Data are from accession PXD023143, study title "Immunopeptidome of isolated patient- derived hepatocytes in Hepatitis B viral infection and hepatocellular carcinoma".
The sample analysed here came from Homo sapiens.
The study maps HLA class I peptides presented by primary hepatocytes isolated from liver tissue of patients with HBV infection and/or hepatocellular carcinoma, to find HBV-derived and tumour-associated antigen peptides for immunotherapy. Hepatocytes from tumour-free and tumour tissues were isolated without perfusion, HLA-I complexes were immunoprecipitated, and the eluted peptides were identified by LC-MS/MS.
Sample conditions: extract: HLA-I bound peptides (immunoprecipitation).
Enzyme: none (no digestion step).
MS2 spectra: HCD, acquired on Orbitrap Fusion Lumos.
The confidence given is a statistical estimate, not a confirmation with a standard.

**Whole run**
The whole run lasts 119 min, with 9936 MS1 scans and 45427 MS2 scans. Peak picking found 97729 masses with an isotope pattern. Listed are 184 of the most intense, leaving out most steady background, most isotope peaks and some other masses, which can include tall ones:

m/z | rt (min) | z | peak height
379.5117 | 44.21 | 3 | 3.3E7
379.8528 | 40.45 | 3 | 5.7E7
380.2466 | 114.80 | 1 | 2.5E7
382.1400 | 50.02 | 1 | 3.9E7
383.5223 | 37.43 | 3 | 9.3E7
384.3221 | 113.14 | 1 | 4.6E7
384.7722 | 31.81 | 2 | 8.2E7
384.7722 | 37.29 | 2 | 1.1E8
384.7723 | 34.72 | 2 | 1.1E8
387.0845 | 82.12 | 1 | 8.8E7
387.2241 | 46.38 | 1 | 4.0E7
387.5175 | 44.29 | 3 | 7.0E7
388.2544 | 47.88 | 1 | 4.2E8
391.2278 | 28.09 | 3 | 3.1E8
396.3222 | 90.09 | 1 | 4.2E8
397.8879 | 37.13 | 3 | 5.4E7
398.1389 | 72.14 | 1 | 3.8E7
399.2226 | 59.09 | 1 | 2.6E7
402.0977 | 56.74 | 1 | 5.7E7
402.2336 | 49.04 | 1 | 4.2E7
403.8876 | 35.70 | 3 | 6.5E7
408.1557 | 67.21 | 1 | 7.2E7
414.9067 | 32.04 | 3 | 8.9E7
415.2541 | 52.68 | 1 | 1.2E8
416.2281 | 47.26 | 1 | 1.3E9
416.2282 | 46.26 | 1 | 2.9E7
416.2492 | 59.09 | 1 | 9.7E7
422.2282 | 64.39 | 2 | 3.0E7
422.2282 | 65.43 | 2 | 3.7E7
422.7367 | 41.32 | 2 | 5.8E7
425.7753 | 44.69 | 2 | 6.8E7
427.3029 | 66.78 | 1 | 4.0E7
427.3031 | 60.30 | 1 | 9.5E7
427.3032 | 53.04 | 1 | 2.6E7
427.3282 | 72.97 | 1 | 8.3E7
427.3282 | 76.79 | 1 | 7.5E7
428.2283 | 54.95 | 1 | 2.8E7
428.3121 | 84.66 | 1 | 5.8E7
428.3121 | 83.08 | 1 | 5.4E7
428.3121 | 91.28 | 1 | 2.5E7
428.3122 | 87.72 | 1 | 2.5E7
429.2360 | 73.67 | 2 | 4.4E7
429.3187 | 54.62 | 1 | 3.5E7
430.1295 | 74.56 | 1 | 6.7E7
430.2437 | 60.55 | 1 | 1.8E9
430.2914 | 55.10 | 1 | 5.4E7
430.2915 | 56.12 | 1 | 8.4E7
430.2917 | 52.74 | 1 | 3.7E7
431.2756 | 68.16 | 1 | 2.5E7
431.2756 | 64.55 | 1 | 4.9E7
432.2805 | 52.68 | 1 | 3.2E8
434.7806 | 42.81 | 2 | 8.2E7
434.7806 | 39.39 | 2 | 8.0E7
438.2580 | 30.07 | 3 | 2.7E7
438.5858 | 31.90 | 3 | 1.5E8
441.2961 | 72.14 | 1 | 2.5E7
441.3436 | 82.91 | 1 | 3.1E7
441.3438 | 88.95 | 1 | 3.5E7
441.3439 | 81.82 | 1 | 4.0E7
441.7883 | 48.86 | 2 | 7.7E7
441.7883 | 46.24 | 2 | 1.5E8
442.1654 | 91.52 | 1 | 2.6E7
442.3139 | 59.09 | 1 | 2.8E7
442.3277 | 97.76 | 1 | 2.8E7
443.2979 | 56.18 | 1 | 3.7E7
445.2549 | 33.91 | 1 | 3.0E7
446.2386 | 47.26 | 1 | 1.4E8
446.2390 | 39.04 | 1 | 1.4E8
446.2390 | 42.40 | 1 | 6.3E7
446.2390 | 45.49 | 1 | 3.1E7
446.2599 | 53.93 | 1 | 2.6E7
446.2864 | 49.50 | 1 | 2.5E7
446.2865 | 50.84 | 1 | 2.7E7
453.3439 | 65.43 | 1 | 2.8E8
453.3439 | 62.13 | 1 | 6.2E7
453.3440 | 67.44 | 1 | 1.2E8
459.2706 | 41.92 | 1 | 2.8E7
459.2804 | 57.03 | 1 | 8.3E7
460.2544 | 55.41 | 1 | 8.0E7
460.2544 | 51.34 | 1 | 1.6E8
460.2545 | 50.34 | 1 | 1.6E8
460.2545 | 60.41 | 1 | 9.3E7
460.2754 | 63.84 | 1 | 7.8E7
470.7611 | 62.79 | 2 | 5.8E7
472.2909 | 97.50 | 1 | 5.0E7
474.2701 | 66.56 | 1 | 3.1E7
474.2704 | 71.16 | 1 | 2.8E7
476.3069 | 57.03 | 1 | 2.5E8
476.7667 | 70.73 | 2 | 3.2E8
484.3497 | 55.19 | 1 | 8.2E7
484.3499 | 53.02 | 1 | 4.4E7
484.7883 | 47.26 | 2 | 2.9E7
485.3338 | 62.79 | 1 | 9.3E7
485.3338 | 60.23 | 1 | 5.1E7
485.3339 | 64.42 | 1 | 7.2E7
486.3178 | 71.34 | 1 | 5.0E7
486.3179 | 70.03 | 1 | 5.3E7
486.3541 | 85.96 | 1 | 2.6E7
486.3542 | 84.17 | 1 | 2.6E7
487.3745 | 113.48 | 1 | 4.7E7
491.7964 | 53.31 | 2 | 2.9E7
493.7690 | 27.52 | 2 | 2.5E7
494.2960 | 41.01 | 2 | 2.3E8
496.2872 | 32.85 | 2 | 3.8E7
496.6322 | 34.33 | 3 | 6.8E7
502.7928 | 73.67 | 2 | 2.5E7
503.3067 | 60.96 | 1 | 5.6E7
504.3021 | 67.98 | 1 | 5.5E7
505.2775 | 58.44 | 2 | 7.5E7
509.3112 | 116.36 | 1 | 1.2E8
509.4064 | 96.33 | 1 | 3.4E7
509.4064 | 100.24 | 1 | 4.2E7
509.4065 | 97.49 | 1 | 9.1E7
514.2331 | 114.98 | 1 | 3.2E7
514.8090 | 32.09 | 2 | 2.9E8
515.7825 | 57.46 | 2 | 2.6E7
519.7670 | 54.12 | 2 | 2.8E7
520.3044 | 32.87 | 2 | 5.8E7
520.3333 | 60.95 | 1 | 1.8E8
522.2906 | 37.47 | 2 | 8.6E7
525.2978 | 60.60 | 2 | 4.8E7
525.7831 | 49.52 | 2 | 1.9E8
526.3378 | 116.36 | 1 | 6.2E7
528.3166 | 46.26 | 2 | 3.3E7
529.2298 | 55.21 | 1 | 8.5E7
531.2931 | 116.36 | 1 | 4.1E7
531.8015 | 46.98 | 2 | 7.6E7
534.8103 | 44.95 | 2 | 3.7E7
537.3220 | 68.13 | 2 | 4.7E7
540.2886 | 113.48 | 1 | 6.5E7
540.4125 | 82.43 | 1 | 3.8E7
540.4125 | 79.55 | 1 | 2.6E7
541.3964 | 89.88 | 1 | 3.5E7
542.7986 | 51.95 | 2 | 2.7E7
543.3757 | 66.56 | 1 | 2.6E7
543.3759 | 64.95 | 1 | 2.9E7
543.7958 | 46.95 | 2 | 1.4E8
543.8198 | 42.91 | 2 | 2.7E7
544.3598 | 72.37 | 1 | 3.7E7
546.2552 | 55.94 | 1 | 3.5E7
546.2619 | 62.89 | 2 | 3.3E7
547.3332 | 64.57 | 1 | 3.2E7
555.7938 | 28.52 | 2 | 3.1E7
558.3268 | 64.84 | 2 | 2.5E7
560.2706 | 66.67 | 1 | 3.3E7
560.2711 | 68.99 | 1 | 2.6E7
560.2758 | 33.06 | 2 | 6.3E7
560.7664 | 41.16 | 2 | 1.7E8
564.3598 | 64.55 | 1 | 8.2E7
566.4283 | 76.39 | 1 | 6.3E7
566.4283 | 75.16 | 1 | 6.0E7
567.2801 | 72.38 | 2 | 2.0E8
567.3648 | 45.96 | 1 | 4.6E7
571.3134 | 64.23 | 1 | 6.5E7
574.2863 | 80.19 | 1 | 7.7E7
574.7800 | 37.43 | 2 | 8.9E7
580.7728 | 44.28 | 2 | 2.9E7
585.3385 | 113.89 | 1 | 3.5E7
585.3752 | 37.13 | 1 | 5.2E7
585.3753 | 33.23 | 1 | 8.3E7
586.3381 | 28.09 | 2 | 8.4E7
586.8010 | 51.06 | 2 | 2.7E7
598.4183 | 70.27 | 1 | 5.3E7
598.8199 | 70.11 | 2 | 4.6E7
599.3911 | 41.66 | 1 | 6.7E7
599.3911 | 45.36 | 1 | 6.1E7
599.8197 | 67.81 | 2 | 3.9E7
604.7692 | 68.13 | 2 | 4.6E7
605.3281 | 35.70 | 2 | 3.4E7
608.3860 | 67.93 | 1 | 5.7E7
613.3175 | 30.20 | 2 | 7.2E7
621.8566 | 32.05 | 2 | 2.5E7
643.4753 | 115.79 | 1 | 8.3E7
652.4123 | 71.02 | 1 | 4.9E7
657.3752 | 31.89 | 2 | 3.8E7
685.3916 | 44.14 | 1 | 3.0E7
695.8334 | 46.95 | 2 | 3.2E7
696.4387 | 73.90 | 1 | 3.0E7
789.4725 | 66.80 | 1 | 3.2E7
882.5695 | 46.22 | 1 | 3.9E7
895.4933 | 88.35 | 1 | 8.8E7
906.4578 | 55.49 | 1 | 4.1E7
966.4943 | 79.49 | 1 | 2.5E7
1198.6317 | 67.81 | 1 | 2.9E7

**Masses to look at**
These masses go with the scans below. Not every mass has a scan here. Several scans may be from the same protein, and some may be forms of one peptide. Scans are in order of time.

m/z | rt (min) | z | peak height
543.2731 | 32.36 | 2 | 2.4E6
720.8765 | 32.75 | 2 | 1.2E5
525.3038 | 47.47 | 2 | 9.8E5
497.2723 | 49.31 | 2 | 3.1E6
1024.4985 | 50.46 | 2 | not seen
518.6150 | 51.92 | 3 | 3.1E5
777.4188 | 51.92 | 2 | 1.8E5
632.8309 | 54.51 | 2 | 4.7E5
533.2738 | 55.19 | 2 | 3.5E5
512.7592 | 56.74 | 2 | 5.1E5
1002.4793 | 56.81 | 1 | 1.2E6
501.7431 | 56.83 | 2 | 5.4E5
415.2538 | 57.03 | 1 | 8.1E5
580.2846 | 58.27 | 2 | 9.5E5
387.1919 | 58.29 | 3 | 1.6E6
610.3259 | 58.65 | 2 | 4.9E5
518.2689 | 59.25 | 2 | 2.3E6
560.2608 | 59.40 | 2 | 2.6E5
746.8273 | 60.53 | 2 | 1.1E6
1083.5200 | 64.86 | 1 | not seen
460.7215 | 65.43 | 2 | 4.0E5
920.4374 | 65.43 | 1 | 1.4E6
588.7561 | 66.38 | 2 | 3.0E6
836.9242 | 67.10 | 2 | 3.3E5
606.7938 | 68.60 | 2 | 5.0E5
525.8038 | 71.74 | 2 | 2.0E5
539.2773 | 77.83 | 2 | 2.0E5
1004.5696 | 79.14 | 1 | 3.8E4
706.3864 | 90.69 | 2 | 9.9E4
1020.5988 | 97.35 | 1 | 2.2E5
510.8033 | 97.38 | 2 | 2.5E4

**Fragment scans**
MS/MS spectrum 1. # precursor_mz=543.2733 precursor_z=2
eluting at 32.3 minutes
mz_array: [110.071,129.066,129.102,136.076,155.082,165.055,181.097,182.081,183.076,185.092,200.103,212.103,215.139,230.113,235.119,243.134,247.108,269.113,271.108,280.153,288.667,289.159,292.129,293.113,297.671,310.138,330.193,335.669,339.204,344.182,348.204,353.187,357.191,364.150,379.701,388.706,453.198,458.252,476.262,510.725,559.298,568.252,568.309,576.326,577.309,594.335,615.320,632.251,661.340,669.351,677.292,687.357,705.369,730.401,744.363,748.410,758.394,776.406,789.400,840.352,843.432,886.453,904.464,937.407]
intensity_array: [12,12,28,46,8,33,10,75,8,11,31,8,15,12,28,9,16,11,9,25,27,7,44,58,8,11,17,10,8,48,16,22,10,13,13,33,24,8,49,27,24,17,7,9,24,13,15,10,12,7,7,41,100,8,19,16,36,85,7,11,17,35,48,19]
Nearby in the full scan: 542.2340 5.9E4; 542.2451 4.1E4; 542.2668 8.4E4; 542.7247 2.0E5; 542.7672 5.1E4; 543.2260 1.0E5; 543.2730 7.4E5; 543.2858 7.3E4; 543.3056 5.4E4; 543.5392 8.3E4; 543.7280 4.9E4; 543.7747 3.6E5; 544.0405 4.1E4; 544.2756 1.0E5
What each peak is: 182.081 = y1 | 310.138 = y2 | 235.119 = b2 | 348.204 = b3 | 476.262 = b4 | 577.309 = b5 | 289.159 = b5^2+ | 705.369 = b6 | 353.187 = b6^2+ | 776.406 = b7 | 388.706 = b7^2+ | 904.464 = b8 | 292.129 = y2-H2O | 293.113 = y2-NH3 | 364.150 = y3-NH3 | 330.193 = b3-H2O | 458.252 = b4-H2O | 559.298 = b5-H2O | 280.153 = b5-H2O^2+ | 687.357 = b6-H2O | 344.182 = b6-H2O^2+ | 758.394 = b7-H2O | 379.701 = b7-H2O^2+ | 886.453 = b8-H2O | 748.410 = a7 | 200.103 = QA internal | 212.103 = QT-H2O internal | 230.113 = QT internal | 339.204 = PIQ internal | 568.309 = PIQTQ internal | 110.071 = imm H | 136.076 = imm Y
Peptide matches:
- HPIQTQAQY - confident

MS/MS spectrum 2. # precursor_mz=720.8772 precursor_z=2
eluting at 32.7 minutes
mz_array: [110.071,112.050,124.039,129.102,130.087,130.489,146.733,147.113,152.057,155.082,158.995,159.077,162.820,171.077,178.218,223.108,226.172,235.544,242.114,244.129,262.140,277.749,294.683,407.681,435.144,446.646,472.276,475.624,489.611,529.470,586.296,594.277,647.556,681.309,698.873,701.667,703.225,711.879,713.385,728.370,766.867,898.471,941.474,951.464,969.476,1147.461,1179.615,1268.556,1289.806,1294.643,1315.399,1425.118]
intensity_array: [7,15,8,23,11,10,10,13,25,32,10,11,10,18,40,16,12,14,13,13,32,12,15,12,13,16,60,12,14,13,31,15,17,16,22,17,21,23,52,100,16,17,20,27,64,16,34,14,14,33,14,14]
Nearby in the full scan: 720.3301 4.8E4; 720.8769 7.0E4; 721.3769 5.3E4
What each peak is: 147.113 = y1 | 262.140 = y2 | 472.276 = y4 | 713.385 = y7 | 586.296 = b5 | 728.370 = b7 | 969.476 = b10 | 1179.615 = b12 | 1294.643 = b13 | 129.102 = y1-H2O | 130.087 = y1-NH3 | 244.129 = y2-H2O | 951.464 = b10-H2O | 155.082 = PG internal | 242.114 = PGS internal
Peptide matches:
- RVSQDAAPGSPLDK - fairly confident

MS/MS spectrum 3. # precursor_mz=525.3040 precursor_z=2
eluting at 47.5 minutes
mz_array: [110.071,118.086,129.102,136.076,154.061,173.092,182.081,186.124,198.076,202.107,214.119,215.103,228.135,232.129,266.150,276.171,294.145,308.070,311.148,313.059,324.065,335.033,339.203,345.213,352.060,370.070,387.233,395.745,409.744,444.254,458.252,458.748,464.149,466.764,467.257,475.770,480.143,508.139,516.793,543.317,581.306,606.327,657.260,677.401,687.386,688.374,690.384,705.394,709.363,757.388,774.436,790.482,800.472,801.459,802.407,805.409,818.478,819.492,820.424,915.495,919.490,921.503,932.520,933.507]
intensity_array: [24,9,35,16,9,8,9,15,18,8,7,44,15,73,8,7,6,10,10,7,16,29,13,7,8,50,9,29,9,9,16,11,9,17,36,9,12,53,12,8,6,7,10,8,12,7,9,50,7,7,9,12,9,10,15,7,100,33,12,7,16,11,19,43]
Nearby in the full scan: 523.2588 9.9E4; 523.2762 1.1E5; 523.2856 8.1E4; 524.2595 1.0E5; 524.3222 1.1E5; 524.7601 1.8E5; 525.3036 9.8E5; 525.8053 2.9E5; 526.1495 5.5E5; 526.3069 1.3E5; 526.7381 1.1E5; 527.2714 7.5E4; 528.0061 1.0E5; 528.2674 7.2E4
What each peak is: 118.086 = y1 | 232.129 = y2 | 345.213 = y3 | 774.436 = y7 | 921.503 = y8 | 276.171 = b2 | 606.327 = b5 | 705.394 = b6 | 818.478 = b7 | 409.744 = b7^2+ | 932.520 = b8 | 466.764 = b8^2+ | 214.119 = y2-H2O | 215.103 = y2-NH3 | 687.386 = b6-H2O | 688.374 = b6-NH3 | 800.472 = b7-H2O | 801.459 = b7-NH3 | 915.495 = b8-NH3 | 458.252 = b8-NH3^2+ | 677.401 = a6 | 790.482 = a7 | 516.793 = prec-NH3^2+
Peptide matches:
- KFKDSVINV - confident

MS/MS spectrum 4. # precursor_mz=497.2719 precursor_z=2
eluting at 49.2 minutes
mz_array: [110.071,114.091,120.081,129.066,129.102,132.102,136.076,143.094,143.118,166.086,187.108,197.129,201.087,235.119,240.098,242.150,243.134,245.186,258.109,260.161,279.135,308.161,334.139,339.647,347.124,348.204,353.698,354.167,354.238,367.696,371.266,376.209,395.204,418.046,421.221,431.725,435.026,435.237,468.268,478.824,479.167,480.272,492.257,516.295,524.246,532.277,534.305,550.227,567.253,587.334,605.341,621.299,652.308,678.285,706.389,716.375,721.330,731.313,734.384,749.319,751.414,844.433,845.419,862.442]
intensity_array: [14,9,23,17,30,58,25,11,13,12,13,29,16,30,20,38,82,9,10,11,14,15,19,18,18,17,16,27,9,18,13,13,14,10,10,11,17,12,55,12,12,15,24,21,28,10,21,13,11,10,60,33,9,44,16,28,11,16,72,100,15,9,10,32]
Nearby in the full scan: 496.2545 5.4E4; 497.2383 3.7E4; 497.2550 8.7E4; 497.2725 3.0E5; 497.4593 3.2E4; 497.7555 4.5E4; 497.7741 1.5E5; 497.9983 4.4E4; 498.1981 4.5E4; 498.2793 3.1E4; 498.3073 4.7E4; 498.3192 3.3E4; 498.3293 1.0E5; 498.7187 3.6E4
What each peak is: 132.102 = y1 | 260.161 = y2 | 348.204 = b3 | 435.237 = b4 | 534.305 = b5 | 605.341 = b6 | 734.384 = b7 | 367.696 = b7^2+ | 862.442 = b8 | 431.725 = b8^2+ | 114.091 = y1-H2O | 242.150 = y2-H2O | 243.134 = y2-NH3 | 516.295 = b5-H2O | 587.334 = b6-H2O | 716.375 = b7-H2O | 844.433 = b8-H2O | 845.419 = b8-NH3 | 706.389 = a7 | 395.204 = HSVA internal | 421.221 = PHSV internal | 492.257 = PHSVA internal | 621.299 = PHSVAE internal | 110.071 = imm H
Peptide matches:
- LPHSVAEQL - confident

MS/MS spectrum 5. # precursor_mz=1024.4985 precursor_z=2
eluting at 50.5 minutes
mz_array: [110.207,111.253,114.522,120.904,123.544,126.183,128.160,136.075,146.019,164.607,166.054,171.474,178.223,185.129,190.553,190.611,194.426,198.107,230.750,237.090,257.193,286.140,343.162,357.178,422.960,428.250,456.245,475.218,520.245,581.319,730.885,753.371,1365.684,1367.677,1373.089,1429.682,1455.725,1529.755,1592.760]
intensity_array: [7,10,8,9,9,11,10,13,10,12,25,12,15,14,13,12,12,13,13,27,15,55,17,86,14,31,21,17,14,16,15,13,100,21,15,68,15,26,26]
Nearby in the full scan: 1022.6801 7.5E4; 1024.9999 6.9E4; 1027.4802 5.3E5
What each peak is: 166.054 = y1 | 237.090 = y2 | 1429.682 = y16 | 1592.760 = y17 | 286.140 = b3 | 357.178 = b4 | 456.245 = b5 | 1365.684 = y16-CH4SO | 428.250 = a5 | 136.075 = imm Y
Peptide matches:
- GDIAVYPSGNARPTGGAGAVAM(+15.99) - fairly confident

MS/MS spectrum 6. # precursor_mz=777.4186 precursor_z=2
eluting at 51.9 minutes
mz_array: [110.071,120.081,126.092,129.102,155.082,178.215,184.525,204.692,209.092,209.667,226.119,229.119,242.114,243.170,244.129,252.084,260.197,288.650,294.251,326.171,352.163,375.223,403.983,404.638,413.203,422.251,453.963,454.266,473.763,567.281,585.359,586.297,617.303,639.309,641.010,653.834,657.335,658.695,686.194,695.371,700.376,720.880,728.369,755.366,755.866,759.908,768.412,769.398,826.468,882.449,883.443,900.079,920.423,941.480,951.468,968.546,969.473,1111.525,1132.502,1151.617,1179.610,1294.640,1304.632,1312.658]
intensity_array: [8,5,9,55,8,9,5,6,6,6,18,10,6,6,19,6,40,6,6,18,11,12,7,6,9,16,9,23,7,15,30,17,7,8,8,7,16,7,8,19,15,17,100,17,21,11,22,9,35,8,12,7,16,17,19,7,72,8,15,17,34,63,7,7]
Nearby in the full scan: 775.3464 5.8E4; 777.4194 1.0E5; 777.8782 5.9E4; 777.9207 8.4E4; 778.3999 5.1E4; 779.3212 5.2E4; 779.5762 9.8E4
Compared with scan 2, the neutral mass is about 113.08 Da heavier. Recurring here: scan 2's b5, b7, b10, b12 and b13. Shifted by that mass: that scan's y1 to 260.197 (y2 here), y2 to 375.223 (y3 here), y4 to 585.359 (y5 here), y7 to 826.468 (y8 here).
What each peak is: 260.197 = y2 | 375.223 = y3 | 585.359 = y5 | 826.468 = y8 | 968.546 = y10 | 586.297 = b5 | 657.335 = b6 | 728.369 = b7 | 882.449 = b9 | 969.473 = b10 | 1179.610 = b12 | 1294.640 = b13 | 243.170 = y2-NH3 | 639.309 = b6-H2O | 951.468 = b10-H2O | 700.376 = a7 | 941.480 = a10 | 1151.617 = a12 | 768.412 = prec-H2O^2+ | 155.082 = PG internal | 226.119 = APG internal | 229.119 = LD internal | 242.114 = PGS internal | 244.129 = DK internal | 326.171 = PLD internal | 413.203 = SPLD internal | 454.266 = PLDK internal | 567.281 = PGSPLD internal
Peptide matches:
- RVSQDAAPGSPLDKL - confident

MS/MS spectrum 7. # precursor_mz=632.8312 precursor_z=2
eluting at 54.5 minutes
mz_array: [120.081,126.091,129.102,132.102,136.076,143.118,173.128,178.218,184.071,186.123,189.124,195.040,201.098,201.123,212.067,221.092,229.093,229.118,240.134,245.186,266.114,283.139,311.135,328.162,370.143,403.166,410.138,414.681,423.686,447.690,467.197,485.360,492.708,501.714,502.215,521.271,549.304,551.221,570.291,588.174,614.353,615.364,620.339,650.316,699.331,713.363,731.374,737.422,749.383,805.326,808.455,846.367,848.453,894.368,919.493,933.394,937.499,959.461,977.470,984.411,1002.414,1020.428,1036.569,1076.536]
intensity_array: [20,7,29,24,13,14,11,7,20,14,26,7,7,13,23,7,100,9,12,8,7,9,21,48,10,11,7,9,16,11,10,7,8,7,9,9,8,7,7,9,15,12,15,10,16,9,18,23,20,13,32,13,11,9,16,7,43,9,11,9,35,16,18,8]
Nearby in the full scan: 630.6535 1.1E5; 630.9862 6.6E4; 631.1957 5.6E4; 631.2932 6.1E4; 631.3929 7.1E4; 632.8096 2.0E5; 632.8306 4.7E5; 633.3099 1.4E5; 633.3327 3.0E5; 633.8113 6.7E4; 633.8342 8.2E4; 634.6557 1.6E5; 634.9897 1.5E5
What each peak is: 132.102 = y1 | 189.124 = y2 | 737.422 = y7 | 808.455 = y8 | 937.499 = y9 | 1036.569 = y10 | 229.093 = b2 | 328.162 = b3 | 713.363 = b7 | 977.470 = b9 | 1076.536 = b10 | 919.493 = y9-H2O | 212.067 = b2-NH3 | 311.135 = b3-NH3 | 959.461 = b9-H2O | 201.098 = a2 | 173.128 = TV-CO internal | 186.123 = GK internal | 201.123 = TV internal | 229.118 = VE internal | 136.076 = imm Y
Peptide matches:
- NNVEAGKYTVGL - confident

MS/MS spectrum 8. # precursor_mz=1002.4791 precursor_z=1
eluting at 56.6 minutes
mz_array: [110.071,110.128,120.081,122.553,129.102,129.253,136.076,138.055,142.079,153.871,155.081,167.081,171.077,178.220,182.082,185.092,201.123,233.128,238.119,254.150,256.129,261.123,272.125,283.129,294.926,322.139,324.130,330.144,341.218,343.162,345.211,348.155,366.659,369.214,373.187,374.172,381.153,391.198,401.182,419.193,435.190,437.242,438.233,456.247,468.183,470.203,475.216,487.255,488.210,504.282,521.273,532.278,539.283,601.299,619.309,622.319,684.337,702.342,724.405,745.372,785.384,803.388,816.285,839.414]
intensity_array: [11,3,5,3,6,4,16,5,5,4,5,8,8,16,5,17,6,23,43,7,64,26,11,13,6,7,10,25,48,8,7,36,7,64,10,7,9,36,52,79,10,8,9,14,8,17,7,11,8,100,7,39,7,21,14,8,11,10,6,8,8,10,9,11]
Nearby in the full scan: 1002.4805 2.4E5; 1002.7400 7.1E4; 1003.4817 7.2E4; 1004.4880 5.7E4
What each peak is: 182.082 = y1 | 283.129 = y2 | 839.414 = y8 | 261.123 = b2 | 348.155 = b3 | 419.193 = b4 | 532.278 = b5 | 619.309 = b6 | 401.182 = b4-H2O | 601.299 = b6-H2O | 702.342 = b7-H2O | 803.388 = b8-H2O | 233.128 = a2 | 391.198 = a4 | 504.282 = a5 | 238.119 = PSA-H2O internal | 256.129 = PSA internal | 369.214 = PSAI internal | 456.247 = PSAIS internal | 136.076 = imm Y
Peptide matches:
- YPSAISTTY - confident

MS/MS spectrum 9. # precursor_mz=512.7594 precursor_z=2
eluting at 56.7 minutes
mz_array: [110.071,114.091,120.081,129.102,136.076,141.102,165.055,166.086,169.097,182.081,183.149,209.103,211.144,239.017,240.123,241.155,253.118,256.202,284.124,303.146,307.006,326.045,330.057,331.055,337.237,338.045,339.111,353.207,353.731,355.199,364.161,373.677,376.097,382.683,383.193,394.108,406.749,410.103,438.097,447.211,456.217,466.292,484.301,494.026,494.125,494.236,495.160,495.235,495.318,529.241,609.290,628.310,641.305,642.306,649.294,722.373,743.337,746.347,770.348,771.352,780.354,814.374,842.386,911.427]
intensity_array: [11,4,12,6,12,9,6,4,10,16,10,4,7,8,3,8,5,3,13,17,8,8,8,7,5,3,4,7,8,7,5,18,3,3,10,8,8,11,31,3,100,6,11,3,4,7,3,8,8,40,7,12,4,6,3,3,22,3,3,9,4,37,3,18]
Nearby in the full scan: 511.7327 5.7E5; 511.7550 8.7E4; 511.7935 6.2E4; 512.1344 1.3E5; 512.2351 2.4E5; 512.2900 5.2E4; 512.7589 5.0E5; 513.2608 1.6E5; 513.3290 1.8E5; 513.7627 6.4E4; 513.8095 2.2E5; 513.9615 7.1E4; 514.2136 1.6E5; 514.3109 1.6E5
What each peak is: 166.086 = y1 | 303.146 = y2 | 529.241 = y4 | 628.310 = y5 | 743.337 = y6 | 814.374 = y7 | 911.427 = y8 | 456.217 = y8^2+ | 211.144 = b2 | 722.373 = b7 | 447.211 = y8-H2O^2+ | 183.149 = a2 | 141.102 = PA-CO internal | 169.097 = PA internal | 284.124 = PAD internal | 364.161 = PEH internal | 383.193 = PADV internal | 609.290 = PADVPE internal | 110.071 = imm H | 120.081 = imm F
Peptide matches:
- IPADVPEHF - confident

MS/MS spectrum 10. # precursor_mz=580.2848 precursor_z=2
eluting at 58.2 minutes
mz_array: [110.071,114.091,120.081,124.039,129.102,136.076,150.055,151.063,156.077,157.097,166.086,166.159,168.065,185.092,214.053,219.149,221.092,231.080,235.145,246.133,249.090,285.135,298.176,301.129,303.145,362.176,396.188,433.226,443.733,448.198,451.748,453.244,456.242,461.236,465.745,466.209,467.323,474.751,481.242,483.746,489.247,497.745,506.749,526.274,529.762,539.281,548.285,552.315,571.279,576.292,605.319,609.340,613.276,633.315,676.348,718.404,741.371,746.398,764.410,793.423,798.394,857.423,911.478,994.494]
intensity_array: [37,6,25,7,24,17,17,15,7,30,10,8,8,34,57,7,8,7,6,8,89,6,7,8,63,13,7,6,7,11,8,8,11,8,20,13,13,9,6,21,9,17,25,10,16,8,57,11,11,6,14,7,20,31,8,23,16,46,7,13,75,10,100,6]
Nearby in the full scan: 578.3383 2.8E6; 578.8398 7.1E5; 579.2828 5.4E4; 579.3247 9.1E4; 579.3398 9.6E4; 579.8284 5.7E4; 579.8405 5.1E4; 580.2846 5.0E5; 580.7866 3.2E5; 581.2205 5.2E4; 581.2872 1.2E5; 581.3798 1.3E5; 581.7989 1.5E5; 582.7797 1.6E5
What each peak is: 166.086 = y1 | 303.145 = y2 | 466.209 = y3 | 613.276 = y4 | 741.371 = y5 | 798.394 = y6 | 911.478 = y7 | 456.242 = y7^2+ | 529.762 = y8^2+ | 249.090 = b2 | 362.176 = b3 | 857.423 = b7 | 497.745 = b8^2+ | 285.135 = y2-H2O | 448.198 = y3-H2O | 185.092 = b2-CH4SO | 231.080 = b2-H2O | 298.176 = b3-CH4SO | 676.348 = b6-H2O | 793.423 = b7-CH4SO | 548.285 = prec-CH4SO^2+ | 571.279 = prec-H2O^2+ | 301.129 = YH internal | 576.292 = KFYH internal | 110.071 = imm H | 120.081 = imm F | 136.076 = imm Y
Peptide matches:
- TM(+15.99)LGKFYHF - confident

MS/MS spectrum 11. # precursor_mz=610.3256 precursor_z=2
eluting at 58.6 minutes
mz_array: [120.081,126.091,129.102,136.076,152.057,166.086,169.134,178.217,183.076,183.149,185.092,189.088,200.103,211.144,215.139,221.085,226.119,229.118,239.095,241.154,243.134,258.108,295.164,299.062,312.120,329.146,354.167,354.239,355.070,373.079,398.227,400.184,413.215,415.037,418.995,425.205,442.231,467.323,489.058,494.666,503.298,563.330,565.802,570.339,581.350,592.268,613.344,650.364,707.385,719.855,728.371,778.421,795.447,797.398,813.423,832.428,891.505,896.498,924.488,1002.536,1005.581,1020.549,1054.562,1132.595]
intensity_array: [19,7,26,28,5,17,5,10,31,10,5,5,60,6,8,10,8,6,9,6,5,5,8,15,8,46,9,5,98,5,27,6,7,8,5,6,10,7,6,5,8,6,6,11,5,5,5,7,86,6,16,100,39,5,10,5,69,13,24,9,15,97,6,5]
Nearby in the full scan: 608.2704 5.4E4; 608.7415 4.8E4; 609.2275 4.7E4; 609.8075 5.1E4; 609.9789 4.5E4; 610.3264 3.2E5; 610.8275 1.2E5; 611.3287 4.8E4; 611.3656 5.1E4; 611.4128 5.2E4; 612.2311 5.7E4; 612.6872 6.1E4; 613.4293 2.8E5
What each peak is: 166.086 = y1 | 563.330 = y5 | 650.364 = y6 | 707.385 = y7 | 778.421 = y8 | 891.505 = y9 | 1020.549 = y10 | 200.103 = b2 | 329.146 = b3 | 442.231 = b4 | 813.423 = b8 | 1054.562 = b11 | 1002.536 = y10-H2O | 565.802 = y11-H2O^2+ | 183.076 = b2-NH3 | 312.120 = b3-NH3 | 425.205 = b4-NH3 | 215.139 = EL-CO internal | 243.134 = EL internal | 258.108 = QE internal | 120.081 = imm F
Peptide matches:
- AQELAGSRIGAF - confident

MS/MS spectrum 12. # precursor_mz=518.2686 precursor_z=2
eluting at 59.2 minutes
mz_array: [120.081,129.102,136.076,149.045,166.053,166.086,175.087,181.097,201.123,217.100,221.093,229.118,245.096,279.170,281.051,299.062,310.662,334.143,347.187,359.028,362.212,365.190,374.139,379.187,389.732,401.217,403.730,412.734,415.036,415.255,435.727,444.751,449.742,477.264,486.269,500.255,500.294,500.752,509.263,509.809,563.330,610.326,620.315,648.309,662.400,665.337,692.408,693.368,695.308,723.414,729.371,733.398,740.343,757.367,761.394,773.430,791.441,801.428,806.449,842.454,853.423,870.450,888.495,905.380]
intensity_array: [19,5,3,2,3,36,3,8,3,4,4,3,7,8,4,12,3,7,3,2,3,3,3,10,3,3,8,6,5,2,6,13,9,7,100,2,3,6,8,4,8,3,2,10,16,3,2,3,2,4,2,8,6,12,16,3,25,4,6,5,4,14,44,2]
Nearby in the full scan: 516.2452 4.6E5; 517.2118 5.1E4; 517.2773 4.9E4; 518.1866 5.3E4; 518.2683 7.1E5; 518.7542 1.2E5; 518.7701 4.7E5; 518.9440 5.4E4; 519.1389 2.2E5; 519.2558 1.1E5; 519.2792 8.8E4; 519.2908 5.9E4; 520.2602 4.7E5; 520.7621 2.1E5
What each peak is: 166.086 = y1 | 279.170 = y2 | 563.330 = y5 | 662.400 = y6 | 791.441 = y7 | 888.495 = y8 | 444.751 = y8^2+ | 245.096 = b2 | 374.139 = b3 | 757.367 = b7 | 379.187 = b7^2+ | 870.450 = b8 | 435.727 = b8^2+ | 773.430 = y7-H2O | 181.097 = b2-CH4SO | 693.368 = b7-CH4SO | 740.343 = b7-NH3 | 806.449 = b8-CH4SO | 853.423 = b8-NH3 | 217.100 = a2 | 729.371 = a7 | 842.454 = a8 | 486.269 = prec-CH4SO^2+ | 509.263 = prec-H2O^2+ | 201.123 = EV-CO internal | 229.118 = EV internal | 120.081 = imm F
Peptide matches:
- M(+15.99)PEVRGALF - confident

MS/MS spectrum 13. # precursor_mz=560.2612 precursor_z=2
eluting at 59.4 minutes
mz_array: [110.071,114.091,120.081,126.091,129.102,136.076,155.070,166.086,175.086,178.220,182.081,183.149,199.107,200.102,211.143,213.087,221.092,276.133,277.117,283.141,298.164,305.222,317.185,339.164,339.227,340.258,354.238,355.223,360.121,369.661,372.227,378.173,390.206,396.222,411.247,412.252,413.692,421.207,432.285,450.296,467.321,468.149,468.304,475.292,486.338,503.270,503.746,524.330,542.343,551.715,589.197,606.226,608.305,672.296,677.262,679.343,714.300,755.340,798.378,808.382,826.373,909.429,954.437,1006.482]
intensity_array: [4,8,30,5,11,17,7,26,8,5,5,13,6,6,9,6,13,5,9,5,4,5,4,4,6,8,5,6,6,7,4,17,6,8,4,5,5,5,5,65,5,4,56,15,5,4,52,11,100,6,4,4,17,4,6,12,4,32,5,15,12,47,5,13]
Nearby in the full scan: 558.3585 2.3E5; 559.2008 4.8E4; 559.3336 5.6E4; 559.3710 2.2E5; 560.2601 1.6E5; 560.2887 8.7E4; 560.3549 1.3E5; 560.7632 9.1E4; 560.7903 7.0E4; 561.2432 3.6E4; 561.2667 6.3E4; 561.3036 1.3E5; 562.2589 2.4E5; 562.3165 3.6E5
What each peak is: 166.086 = y1 | 211.143 = b2 | 396.222 = b4 | 608.305 = b6 | 755.340 = b7 | 826.373 = b8 | 954.437 = b9 | 276.133 = y2-H2O | 277.117 = y2-NH3 | 183.149 = a2 | 798.378 = a8 | 120.081 = imm F
Peptide matches:
- LPNAPDM(+15.99)AQF - confident

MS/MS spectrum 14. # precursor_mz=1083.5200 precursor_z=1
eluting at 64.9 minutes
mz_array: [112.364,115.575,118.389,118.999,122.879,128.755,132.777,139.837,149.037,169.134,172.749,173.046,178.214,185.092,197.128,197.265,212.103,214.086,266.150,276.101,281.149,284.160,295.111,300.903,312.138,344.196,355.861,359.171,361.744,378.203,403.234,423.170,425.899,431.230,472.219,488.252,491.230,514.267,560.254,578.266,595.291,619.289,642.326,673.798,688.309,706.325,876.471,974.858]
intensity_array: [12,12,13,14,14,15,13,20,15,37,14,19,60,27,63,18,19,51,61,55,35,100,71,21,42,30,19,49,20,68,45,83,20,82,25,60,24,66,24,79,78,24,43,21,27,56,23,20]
What each peak is: 281.149 = y2 | 378.203 = y3 | 185.092 = b2 | 284.160 = b3 | 431.230 = b4 | 578.266 = b5 | 706.325 = b6 | 488.252 = y4-H2O | 514.267 = b5-CH4SO | 560.254 = b5-H2O | 642.326 = b6-CH4SO | 688.309 = b6-H2O | 403.234 = a4 | 344.196 = PVF internal | 423.170 = FM(+15.99)Q internal | 491.230 = PVFM(+15.99) internal | 619.289 = PVFM(+15.99)Q internal
Peptide matches:
- SPVFM(+15.99)QPVY - confident

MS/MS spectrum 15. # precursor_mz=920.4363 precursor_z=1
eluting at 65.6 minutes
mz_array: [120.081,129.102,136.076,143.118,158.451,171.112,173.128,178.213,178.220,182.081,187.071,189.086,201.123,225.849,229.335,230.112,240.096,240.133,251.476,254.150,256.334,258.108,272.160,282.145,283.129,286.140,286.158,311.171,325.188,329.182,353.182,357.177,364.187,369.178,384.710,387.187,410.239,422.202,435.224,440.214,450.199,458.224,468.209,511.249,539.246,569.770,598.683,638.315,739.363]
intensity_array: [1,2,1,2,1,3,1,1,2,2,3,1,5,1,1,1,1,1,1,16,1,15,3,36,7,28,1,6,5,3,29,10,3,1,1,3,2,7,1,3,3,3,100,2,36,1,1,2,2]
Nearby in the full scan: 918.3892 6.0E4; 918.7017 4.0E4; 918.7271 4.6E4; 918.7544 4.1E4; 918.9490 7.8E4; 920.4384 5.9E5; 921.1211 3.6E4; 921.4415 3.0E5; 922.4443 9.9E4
What each peak is: 182.081 = y1 | 283.129 = y2 | 282.145 = b3 | 353.182 = b4 | 468.209 = b5 | 539.246 = b6 | 638.315 = b7 | 739.363 = b8 | 364.187 = y3-H2O | 435.224 = y4-H2O | 450.199 = b5-H2O | 254.150 = a3 | 325.188 = a4 | 440.214 = a5 | 511.249 = a6 | 143.118 = AV-CO internal | 171.112 = AV internal | 173.128 = VT-CO internal | 187.071 = AD internal | 201.123 = VT internal | 258.108 = ADA internal | 272.160 = AVT internal | 286.140 = VAD internal | 357.177 = AVAD internal | 387.187 = DAVT internal | 136.076 = imm Y
Peptide matches:
- (-17.03)-QAVADAVTY - confident

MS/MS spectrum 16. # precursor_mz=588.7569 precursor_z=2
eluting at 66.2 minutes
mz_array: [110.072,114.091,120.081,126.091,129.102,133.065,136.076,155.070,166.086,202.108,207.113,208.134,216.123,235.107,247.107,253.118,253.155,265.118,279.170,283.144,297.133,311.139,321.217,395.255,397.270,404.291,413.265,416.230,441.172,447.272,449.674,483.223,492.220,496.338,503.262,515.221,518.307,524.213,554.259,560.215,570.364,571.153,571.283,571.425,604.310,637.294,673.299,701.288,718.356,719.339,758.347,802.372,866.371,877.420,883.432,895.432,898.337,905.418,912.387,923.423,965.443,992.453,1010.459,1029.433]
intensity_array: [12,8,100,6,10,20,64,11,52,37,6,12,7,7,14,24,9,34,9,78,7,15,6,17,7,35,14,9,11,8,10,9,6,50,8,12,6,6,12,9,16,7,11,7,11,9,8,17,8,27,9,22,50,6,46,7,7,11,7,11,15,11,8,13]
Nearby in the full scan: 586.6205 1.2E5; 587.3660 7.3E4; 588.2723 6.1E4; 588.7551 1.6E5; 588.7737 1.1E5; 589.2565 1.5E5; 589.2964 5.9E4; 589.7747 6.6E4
What each peak is: 166.086 = y1 | 279.170 = y2 | 416.230 = y3 | 503.262 = y4 | 604.310 = y5 | 719.339 = y6 | 866.371 = y7 | 1029.433 = y8 | 515.221 = y8^2+ | 311.139 = b2 | 898.337 = b7 | 449.674 = b7^2+ | 802.372 = y7-CH4SO | 965.443 = y8-CH4SO | 483.223 = y8-CH4SO^2+ | 283.144 = a2 | 441.172 = DTSH internal | 110.072 = imm H | 120.081 = imm F | 136.076 = imm Y
Peptide matches:
- FYM(+15.99)DTSHLF - confident

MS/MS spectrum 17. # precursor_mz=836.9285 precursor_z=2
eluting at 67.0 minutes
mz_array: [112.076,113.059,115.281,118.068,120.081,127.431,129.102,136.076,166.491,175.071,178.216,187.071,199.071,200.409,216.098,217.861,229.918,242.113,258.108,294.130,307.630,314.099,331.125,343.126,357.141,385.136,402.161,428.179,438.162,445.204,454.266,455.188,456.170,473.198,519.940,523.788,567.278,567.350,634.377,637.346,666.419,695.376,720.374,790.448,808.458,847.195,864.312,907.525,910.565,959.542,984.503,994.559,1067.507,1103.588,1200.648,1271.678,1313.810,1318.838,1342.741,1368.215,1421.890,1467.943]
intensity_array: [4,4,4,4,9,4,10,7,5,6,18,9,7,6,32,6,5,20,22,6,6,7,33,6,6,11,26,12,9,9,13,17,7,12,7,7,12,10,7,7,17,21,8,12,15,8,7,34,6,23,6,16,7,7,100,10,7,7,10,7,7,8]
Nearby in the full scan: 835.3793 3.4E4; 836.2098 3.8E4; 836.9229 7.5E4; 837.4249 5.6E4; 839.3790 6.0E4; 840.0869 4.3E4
What each peak is: 294.130 = y3 | 634.377 = y6 | 959.542 = y9 | 523.788 = y10^2+ | 1103.588 = y11 | 1200.648 = y12 | 1271.678 = y13 | 216.098 = b2 | 331.125 = b3 | 402.161 = b4 | 473.198 = b5 | 720.374 = y15-H2O^2+ | 199.071 = b2-NH3 | 314.099 = b3-NH3 | 385.136 = b4-NH3 | 455.188 = b5-H2O | 456.170 = b5-NH3 | 445.204 = a5 | 175.071 = SS internal | 187.071 = DA internal | 242.113 = PGS internal | 258.108 = DAA internal | 454.266 = PLDK internal | 567.278 = PGSPLD internal | 567.350 = PLDKL internal | 666.419 = PLDKLV internal
Peptide matches:
- SQDAAPGSPLDKLVSST - fairly confident

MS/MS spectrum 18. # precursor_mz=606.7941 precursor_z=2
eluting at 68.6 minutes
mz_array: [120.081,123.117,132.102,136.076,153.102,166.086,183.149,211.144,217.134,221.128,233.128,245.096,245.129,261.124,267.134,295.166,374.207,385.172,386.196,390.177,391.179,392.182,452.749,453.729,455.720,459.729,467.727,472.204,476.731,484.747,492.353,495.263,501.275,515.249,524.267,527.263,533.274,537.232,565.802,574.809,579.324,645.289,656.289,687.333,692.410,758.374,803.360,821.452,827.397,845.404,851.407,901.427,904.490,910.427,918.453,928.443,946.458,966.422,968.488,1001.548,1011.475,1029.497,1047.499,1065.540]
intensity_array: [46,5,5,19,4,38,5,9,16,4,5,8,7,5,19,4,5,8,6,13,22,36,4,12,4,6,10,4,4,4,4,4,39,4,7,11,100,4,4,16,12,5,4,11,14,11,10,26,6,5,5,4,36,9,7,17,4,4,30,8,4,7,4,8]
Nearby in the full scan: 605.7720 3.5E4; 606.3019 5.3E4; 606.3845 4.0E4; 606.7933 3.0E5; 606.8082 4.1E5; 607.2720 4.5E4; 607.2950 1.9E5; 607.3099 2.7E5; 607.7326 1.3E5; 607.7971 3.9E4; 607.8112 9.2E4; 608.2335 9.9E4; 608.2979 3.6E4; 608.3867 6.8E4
What each peak is: 166.086 = y1 | 267.134 = y2 | 211.144 = b2 | 374.207 = b3 | 687.333 = b6 | 758.374 = b7 | 845.404 = b8 | 946.458 = b9 | 1047.499 = b10 | 827.397 = b8-H2O | 928.443 = b9-H2O | 1029.497 = b10-H2O | 183.149 = a2 | 385.172 = PSEA internal | 472.204 = PSEAS internal | 645.289 = PYPSEA internal | 120.081 = imm F | 136.076 = imm Y
Peptide matches:
- LPYPSEASTTF - confident
Probably mixed in: FPM(+15.99)EIRQYL (2+, m/z 606.81): 132.102 = y1 | 245.129 = b2 | 295.166 = y2 | 579.324 = y4 | 692.410 = y5 | 821.452 = y6 | 918.453 = b7 | 968.488 = y7 | 1065.540 = y8

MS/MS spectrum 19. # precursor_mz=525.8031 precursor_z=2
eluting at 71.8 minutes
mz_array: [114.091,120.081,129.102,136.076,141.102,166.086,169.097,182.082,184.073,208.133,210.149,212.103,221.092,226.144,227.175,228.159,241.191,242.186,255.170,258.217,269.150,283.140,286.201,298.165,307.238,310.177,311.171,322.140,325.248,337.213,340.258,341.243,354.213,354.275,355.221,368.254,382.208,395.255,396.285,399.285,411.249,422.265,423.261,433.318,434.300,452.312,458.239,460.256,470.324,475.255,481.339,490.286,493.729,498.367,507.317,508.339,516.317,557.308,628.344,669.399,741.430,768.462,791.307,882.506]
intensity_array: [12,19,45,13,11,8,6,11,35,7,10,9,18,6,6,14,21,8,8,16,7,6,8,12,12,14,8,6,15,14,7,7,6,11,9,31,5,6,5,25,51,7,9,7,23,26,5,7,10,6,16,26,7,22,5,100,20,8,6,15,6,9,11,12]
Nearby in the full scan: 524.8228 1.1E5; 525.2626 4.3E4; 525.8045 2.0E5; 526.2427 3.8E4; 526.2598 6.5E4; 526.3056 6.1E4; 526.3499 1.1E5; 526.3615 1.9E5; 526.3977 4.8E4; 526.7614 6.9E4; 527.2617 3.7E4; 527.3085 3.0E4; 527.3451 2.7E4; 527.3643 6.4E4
What each peak is: 182.082 = y1 | 310.177 = y2 | 423.261 = y3 | 669.399 = y5 | 768.462 = y6 | 882.506 = y7 | 490.286 = y8^2+ | 169.097 = b2 | 283.140 = b3 | 382.208 = b4 | 628.344 = b6 | 741.430 = b7 | 141.102 = a2 | 354.213 = a4 | 120.081 = imm F | 136.076 = imm Y
Peptide matches:
- APNVFVLKY - confident

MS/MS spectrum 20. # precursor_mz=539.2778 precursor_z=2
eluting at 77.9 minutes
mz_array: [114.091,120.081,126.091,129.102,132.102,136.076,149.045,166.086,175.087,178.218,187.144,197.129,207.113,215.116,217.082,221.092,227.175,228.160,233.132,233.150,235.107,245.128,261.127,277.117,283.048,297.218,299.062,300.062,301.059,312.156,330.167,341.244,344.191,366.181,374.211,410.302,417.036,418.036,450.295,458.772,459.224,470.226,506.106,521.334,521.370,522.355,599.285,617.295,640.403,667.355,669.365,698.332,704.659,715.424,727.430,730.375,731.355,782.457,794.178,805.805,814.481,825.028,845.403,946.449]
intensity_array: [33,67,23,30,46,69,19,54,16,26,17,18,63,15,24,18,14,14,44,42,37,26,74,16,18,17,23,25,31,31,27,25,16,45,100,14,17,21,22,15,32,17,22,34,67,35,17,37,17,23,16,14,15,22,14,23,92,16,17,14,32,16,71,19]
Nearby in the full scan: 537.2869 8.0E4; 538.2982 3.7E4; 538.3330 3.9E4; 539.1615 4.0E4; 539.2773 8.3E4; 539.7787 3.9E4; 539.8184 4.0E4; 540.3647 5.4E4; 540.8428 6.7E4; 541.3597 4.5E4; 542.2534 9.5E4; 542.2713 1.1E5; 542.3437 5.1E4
What each peak is: 132.102 = y1 | 233.150 = y2 | 245.128 = b2 | 459.224 = b4 | 617.295 = b6 | 730.375 = b7 | 845.403 = b8 | 946.449 = b9 | 114.091 = y1-H2O | 330.167 = y3-H2O | 599.285 = b6-H2O | 312.156 = PVD internal | 470.226 = PVDSA internal | 120.081 = imm F
Peptide matches:
- FPVDSAIDTI - confident

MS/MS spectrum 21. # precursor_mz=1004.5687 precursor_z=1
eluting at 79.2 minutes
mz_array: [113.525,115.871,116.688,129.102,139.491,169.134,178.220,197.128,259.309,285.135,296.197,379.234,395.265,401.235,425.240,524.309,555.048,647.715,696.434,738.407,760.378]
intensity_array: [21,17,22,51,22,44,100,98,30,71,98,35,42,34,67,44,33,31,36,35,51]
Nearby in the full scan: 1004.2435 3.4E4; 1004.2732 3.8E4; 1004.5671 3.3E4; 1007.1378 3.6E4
What each peak is: 197.128 = b2 | 296.197 = b3 | 395.265 = b4 | 524.309 = b5 | 169.134 = a2 | 425.240 = PVVE internal
Peptide matches:
- VPVVESLVY - fairly confident

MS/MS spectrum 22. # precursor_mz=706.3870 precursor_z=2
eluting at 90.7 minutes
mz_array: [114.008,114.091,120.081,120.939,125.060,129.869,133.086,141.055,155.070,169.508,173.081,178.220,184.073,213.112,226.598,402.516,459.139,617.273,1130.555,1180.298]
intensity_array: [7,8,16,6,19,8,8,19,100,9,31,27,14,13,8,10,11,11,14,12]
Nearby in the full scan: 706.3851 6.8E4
What each peak is: -
Peptide matches: no confident match

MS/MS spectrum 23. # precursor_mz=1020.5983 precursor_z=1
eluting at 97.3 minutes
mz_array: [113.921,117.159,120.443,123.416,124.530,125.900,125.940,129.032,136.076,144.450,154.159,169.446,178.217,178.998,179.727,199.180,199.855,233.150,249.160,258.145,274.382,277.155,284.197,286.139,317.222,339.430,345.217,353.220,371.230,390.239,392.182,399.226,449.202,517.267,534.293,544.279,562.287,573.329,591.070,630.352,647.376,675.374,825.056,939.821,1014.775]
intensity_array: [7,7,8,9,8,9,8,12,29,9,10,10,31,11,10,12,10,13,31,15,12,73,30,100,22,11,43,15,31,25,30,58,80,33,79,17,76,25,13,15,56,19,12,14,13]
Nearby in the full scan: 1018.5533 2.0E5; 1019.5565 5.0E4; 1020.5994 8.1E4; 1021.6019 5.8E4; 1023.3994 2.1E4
What each peak is: 233.150 = y2 | 277.155 = b2 | 390.239 = b3 | 562.287 = b5 | 675.374 = b6 | 544.279 = b5-H2O | 249.160 = a2 | 534.293 = a5 | 647.376 = a6 | 284.197 = GII internal | 286.139 = LDG internal | 392.182 = YLD internal | 399.226 = LDGI internal | 449.202 = YLDG internal | 136.076 = imm Y
Peptide matches:
- IYLDGIITI - confident

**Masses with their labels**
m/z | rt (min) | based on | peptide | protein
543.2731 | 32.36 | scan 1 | HPIQTQAQY | LARP4
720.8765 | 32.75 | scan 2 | RVSQDAAPGSPLDK | HMGCS2
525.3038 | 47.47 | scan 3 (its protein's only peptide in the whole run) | KFKDSVINV | MTMR4 (rests on one peptide)
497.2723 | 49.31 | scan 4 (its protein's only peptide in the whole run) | LPHSVAEQL | NPR1 (or a close relative) (rests on one peptide)
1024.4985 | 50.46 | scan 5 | GDIAVYPSGNARPTGGAGAVAM(+15.99) | HMGCS2
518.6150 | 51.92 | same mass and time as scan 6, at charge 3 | RVSQDAAPGSPLDKL | HMGCS2
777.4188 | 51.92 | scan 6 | RVSQDAAPGSPLDKL | HMGCS2
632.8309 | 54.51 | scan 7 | NNVEAGKYTVGL | HMGCS2
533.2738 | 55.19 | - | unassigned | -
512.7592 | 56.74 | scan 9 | IPADVPEHF | CPAMD8
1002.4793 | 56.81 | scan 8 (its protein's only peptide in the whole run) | YPSAISTTY | MEF2C (rests on one peptide)
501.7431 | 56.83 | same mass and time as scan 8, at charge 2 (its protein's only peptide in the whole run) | YPSAISTTY | MEF2C (rests on one peptide)
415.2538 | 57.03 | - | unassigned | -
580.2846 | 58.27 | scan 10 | TM(+15.99)LGKFYHF | IFT122
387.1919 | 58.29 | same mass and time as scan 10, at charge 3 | TM(+15.99)LGKFYHF | IFT122
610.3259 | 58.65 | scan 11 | AQELAGSRIGAF | HMGCS2
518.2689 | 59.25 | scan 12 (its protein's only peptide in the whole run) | M(+15.99)PEVRGALF | ATP6V1E1 (rests on one peptide)
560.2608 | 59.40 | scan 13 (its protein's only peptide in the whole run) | LPNAPDM(+15.99)AQF | ARFGAP3 (rests on one peptide)
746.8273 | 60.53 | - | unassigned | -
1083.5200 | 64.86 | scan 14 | SPVFM(+15.99)QPVY | LARP4
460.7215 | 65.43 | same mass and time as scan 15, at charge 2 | (-17.03)-QAVADAVTY | PSMB6
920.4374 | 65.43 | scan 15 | (-17.03)-QAVADAVTY | PSMB6
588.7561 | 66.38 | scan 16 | FYM(+15.99)DTSHLF | PRRC2C
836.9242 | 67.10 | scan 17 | SQDAAPGSPLDKLVSST | HMGCS2
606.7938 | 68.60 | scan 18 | LPYPSEASTTF | IFI16
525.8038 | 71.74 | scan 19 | APNVFVLKY | CPAMD8
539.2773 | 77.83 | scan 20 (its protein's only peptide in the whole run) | FPVDSAIDTI | PPP1R21 (rests on one peptide)
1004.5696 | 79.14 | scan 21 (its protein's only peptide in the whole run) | VPVVESLVY | BTAF1 (rests on one peptide)
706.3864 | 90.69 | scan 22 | unassigned | -
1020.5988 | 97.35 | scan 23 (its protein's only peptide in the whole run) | IYLDGIITI | ZNG1E (or a close relative) (rests on one peptide)
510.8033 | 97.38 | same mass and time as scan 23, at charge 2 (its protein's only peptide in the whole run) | IYLDGIITI | ZNG1E (or a close relative) (rests on one peptide)

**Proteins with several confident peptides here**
- Scans 1 and 14: 2 peptides of La-related protein 4 (LARP4, Q71RC2). These scans cover residues 293-301 and 303-311 of its 724 residues.
- Scans 2, 5, 6, 7, 11 and 17: 6 peptides of Hydroxymethylglutaryl-CoA synthase, mitochondrial (HMGCS2, P54868). These scans cover residues 77-88, 195-216, 399-410 and 424-442 of its 508 residues.
- Scans 9 and 19: 2 peptides of C3 and PZP-like alpha-2-macroglobulin domain-containing protein 8 (CPAMD8, Q8IZJ3). These scans cover residues 304-312 and 1153-1161 of its 1885 residues.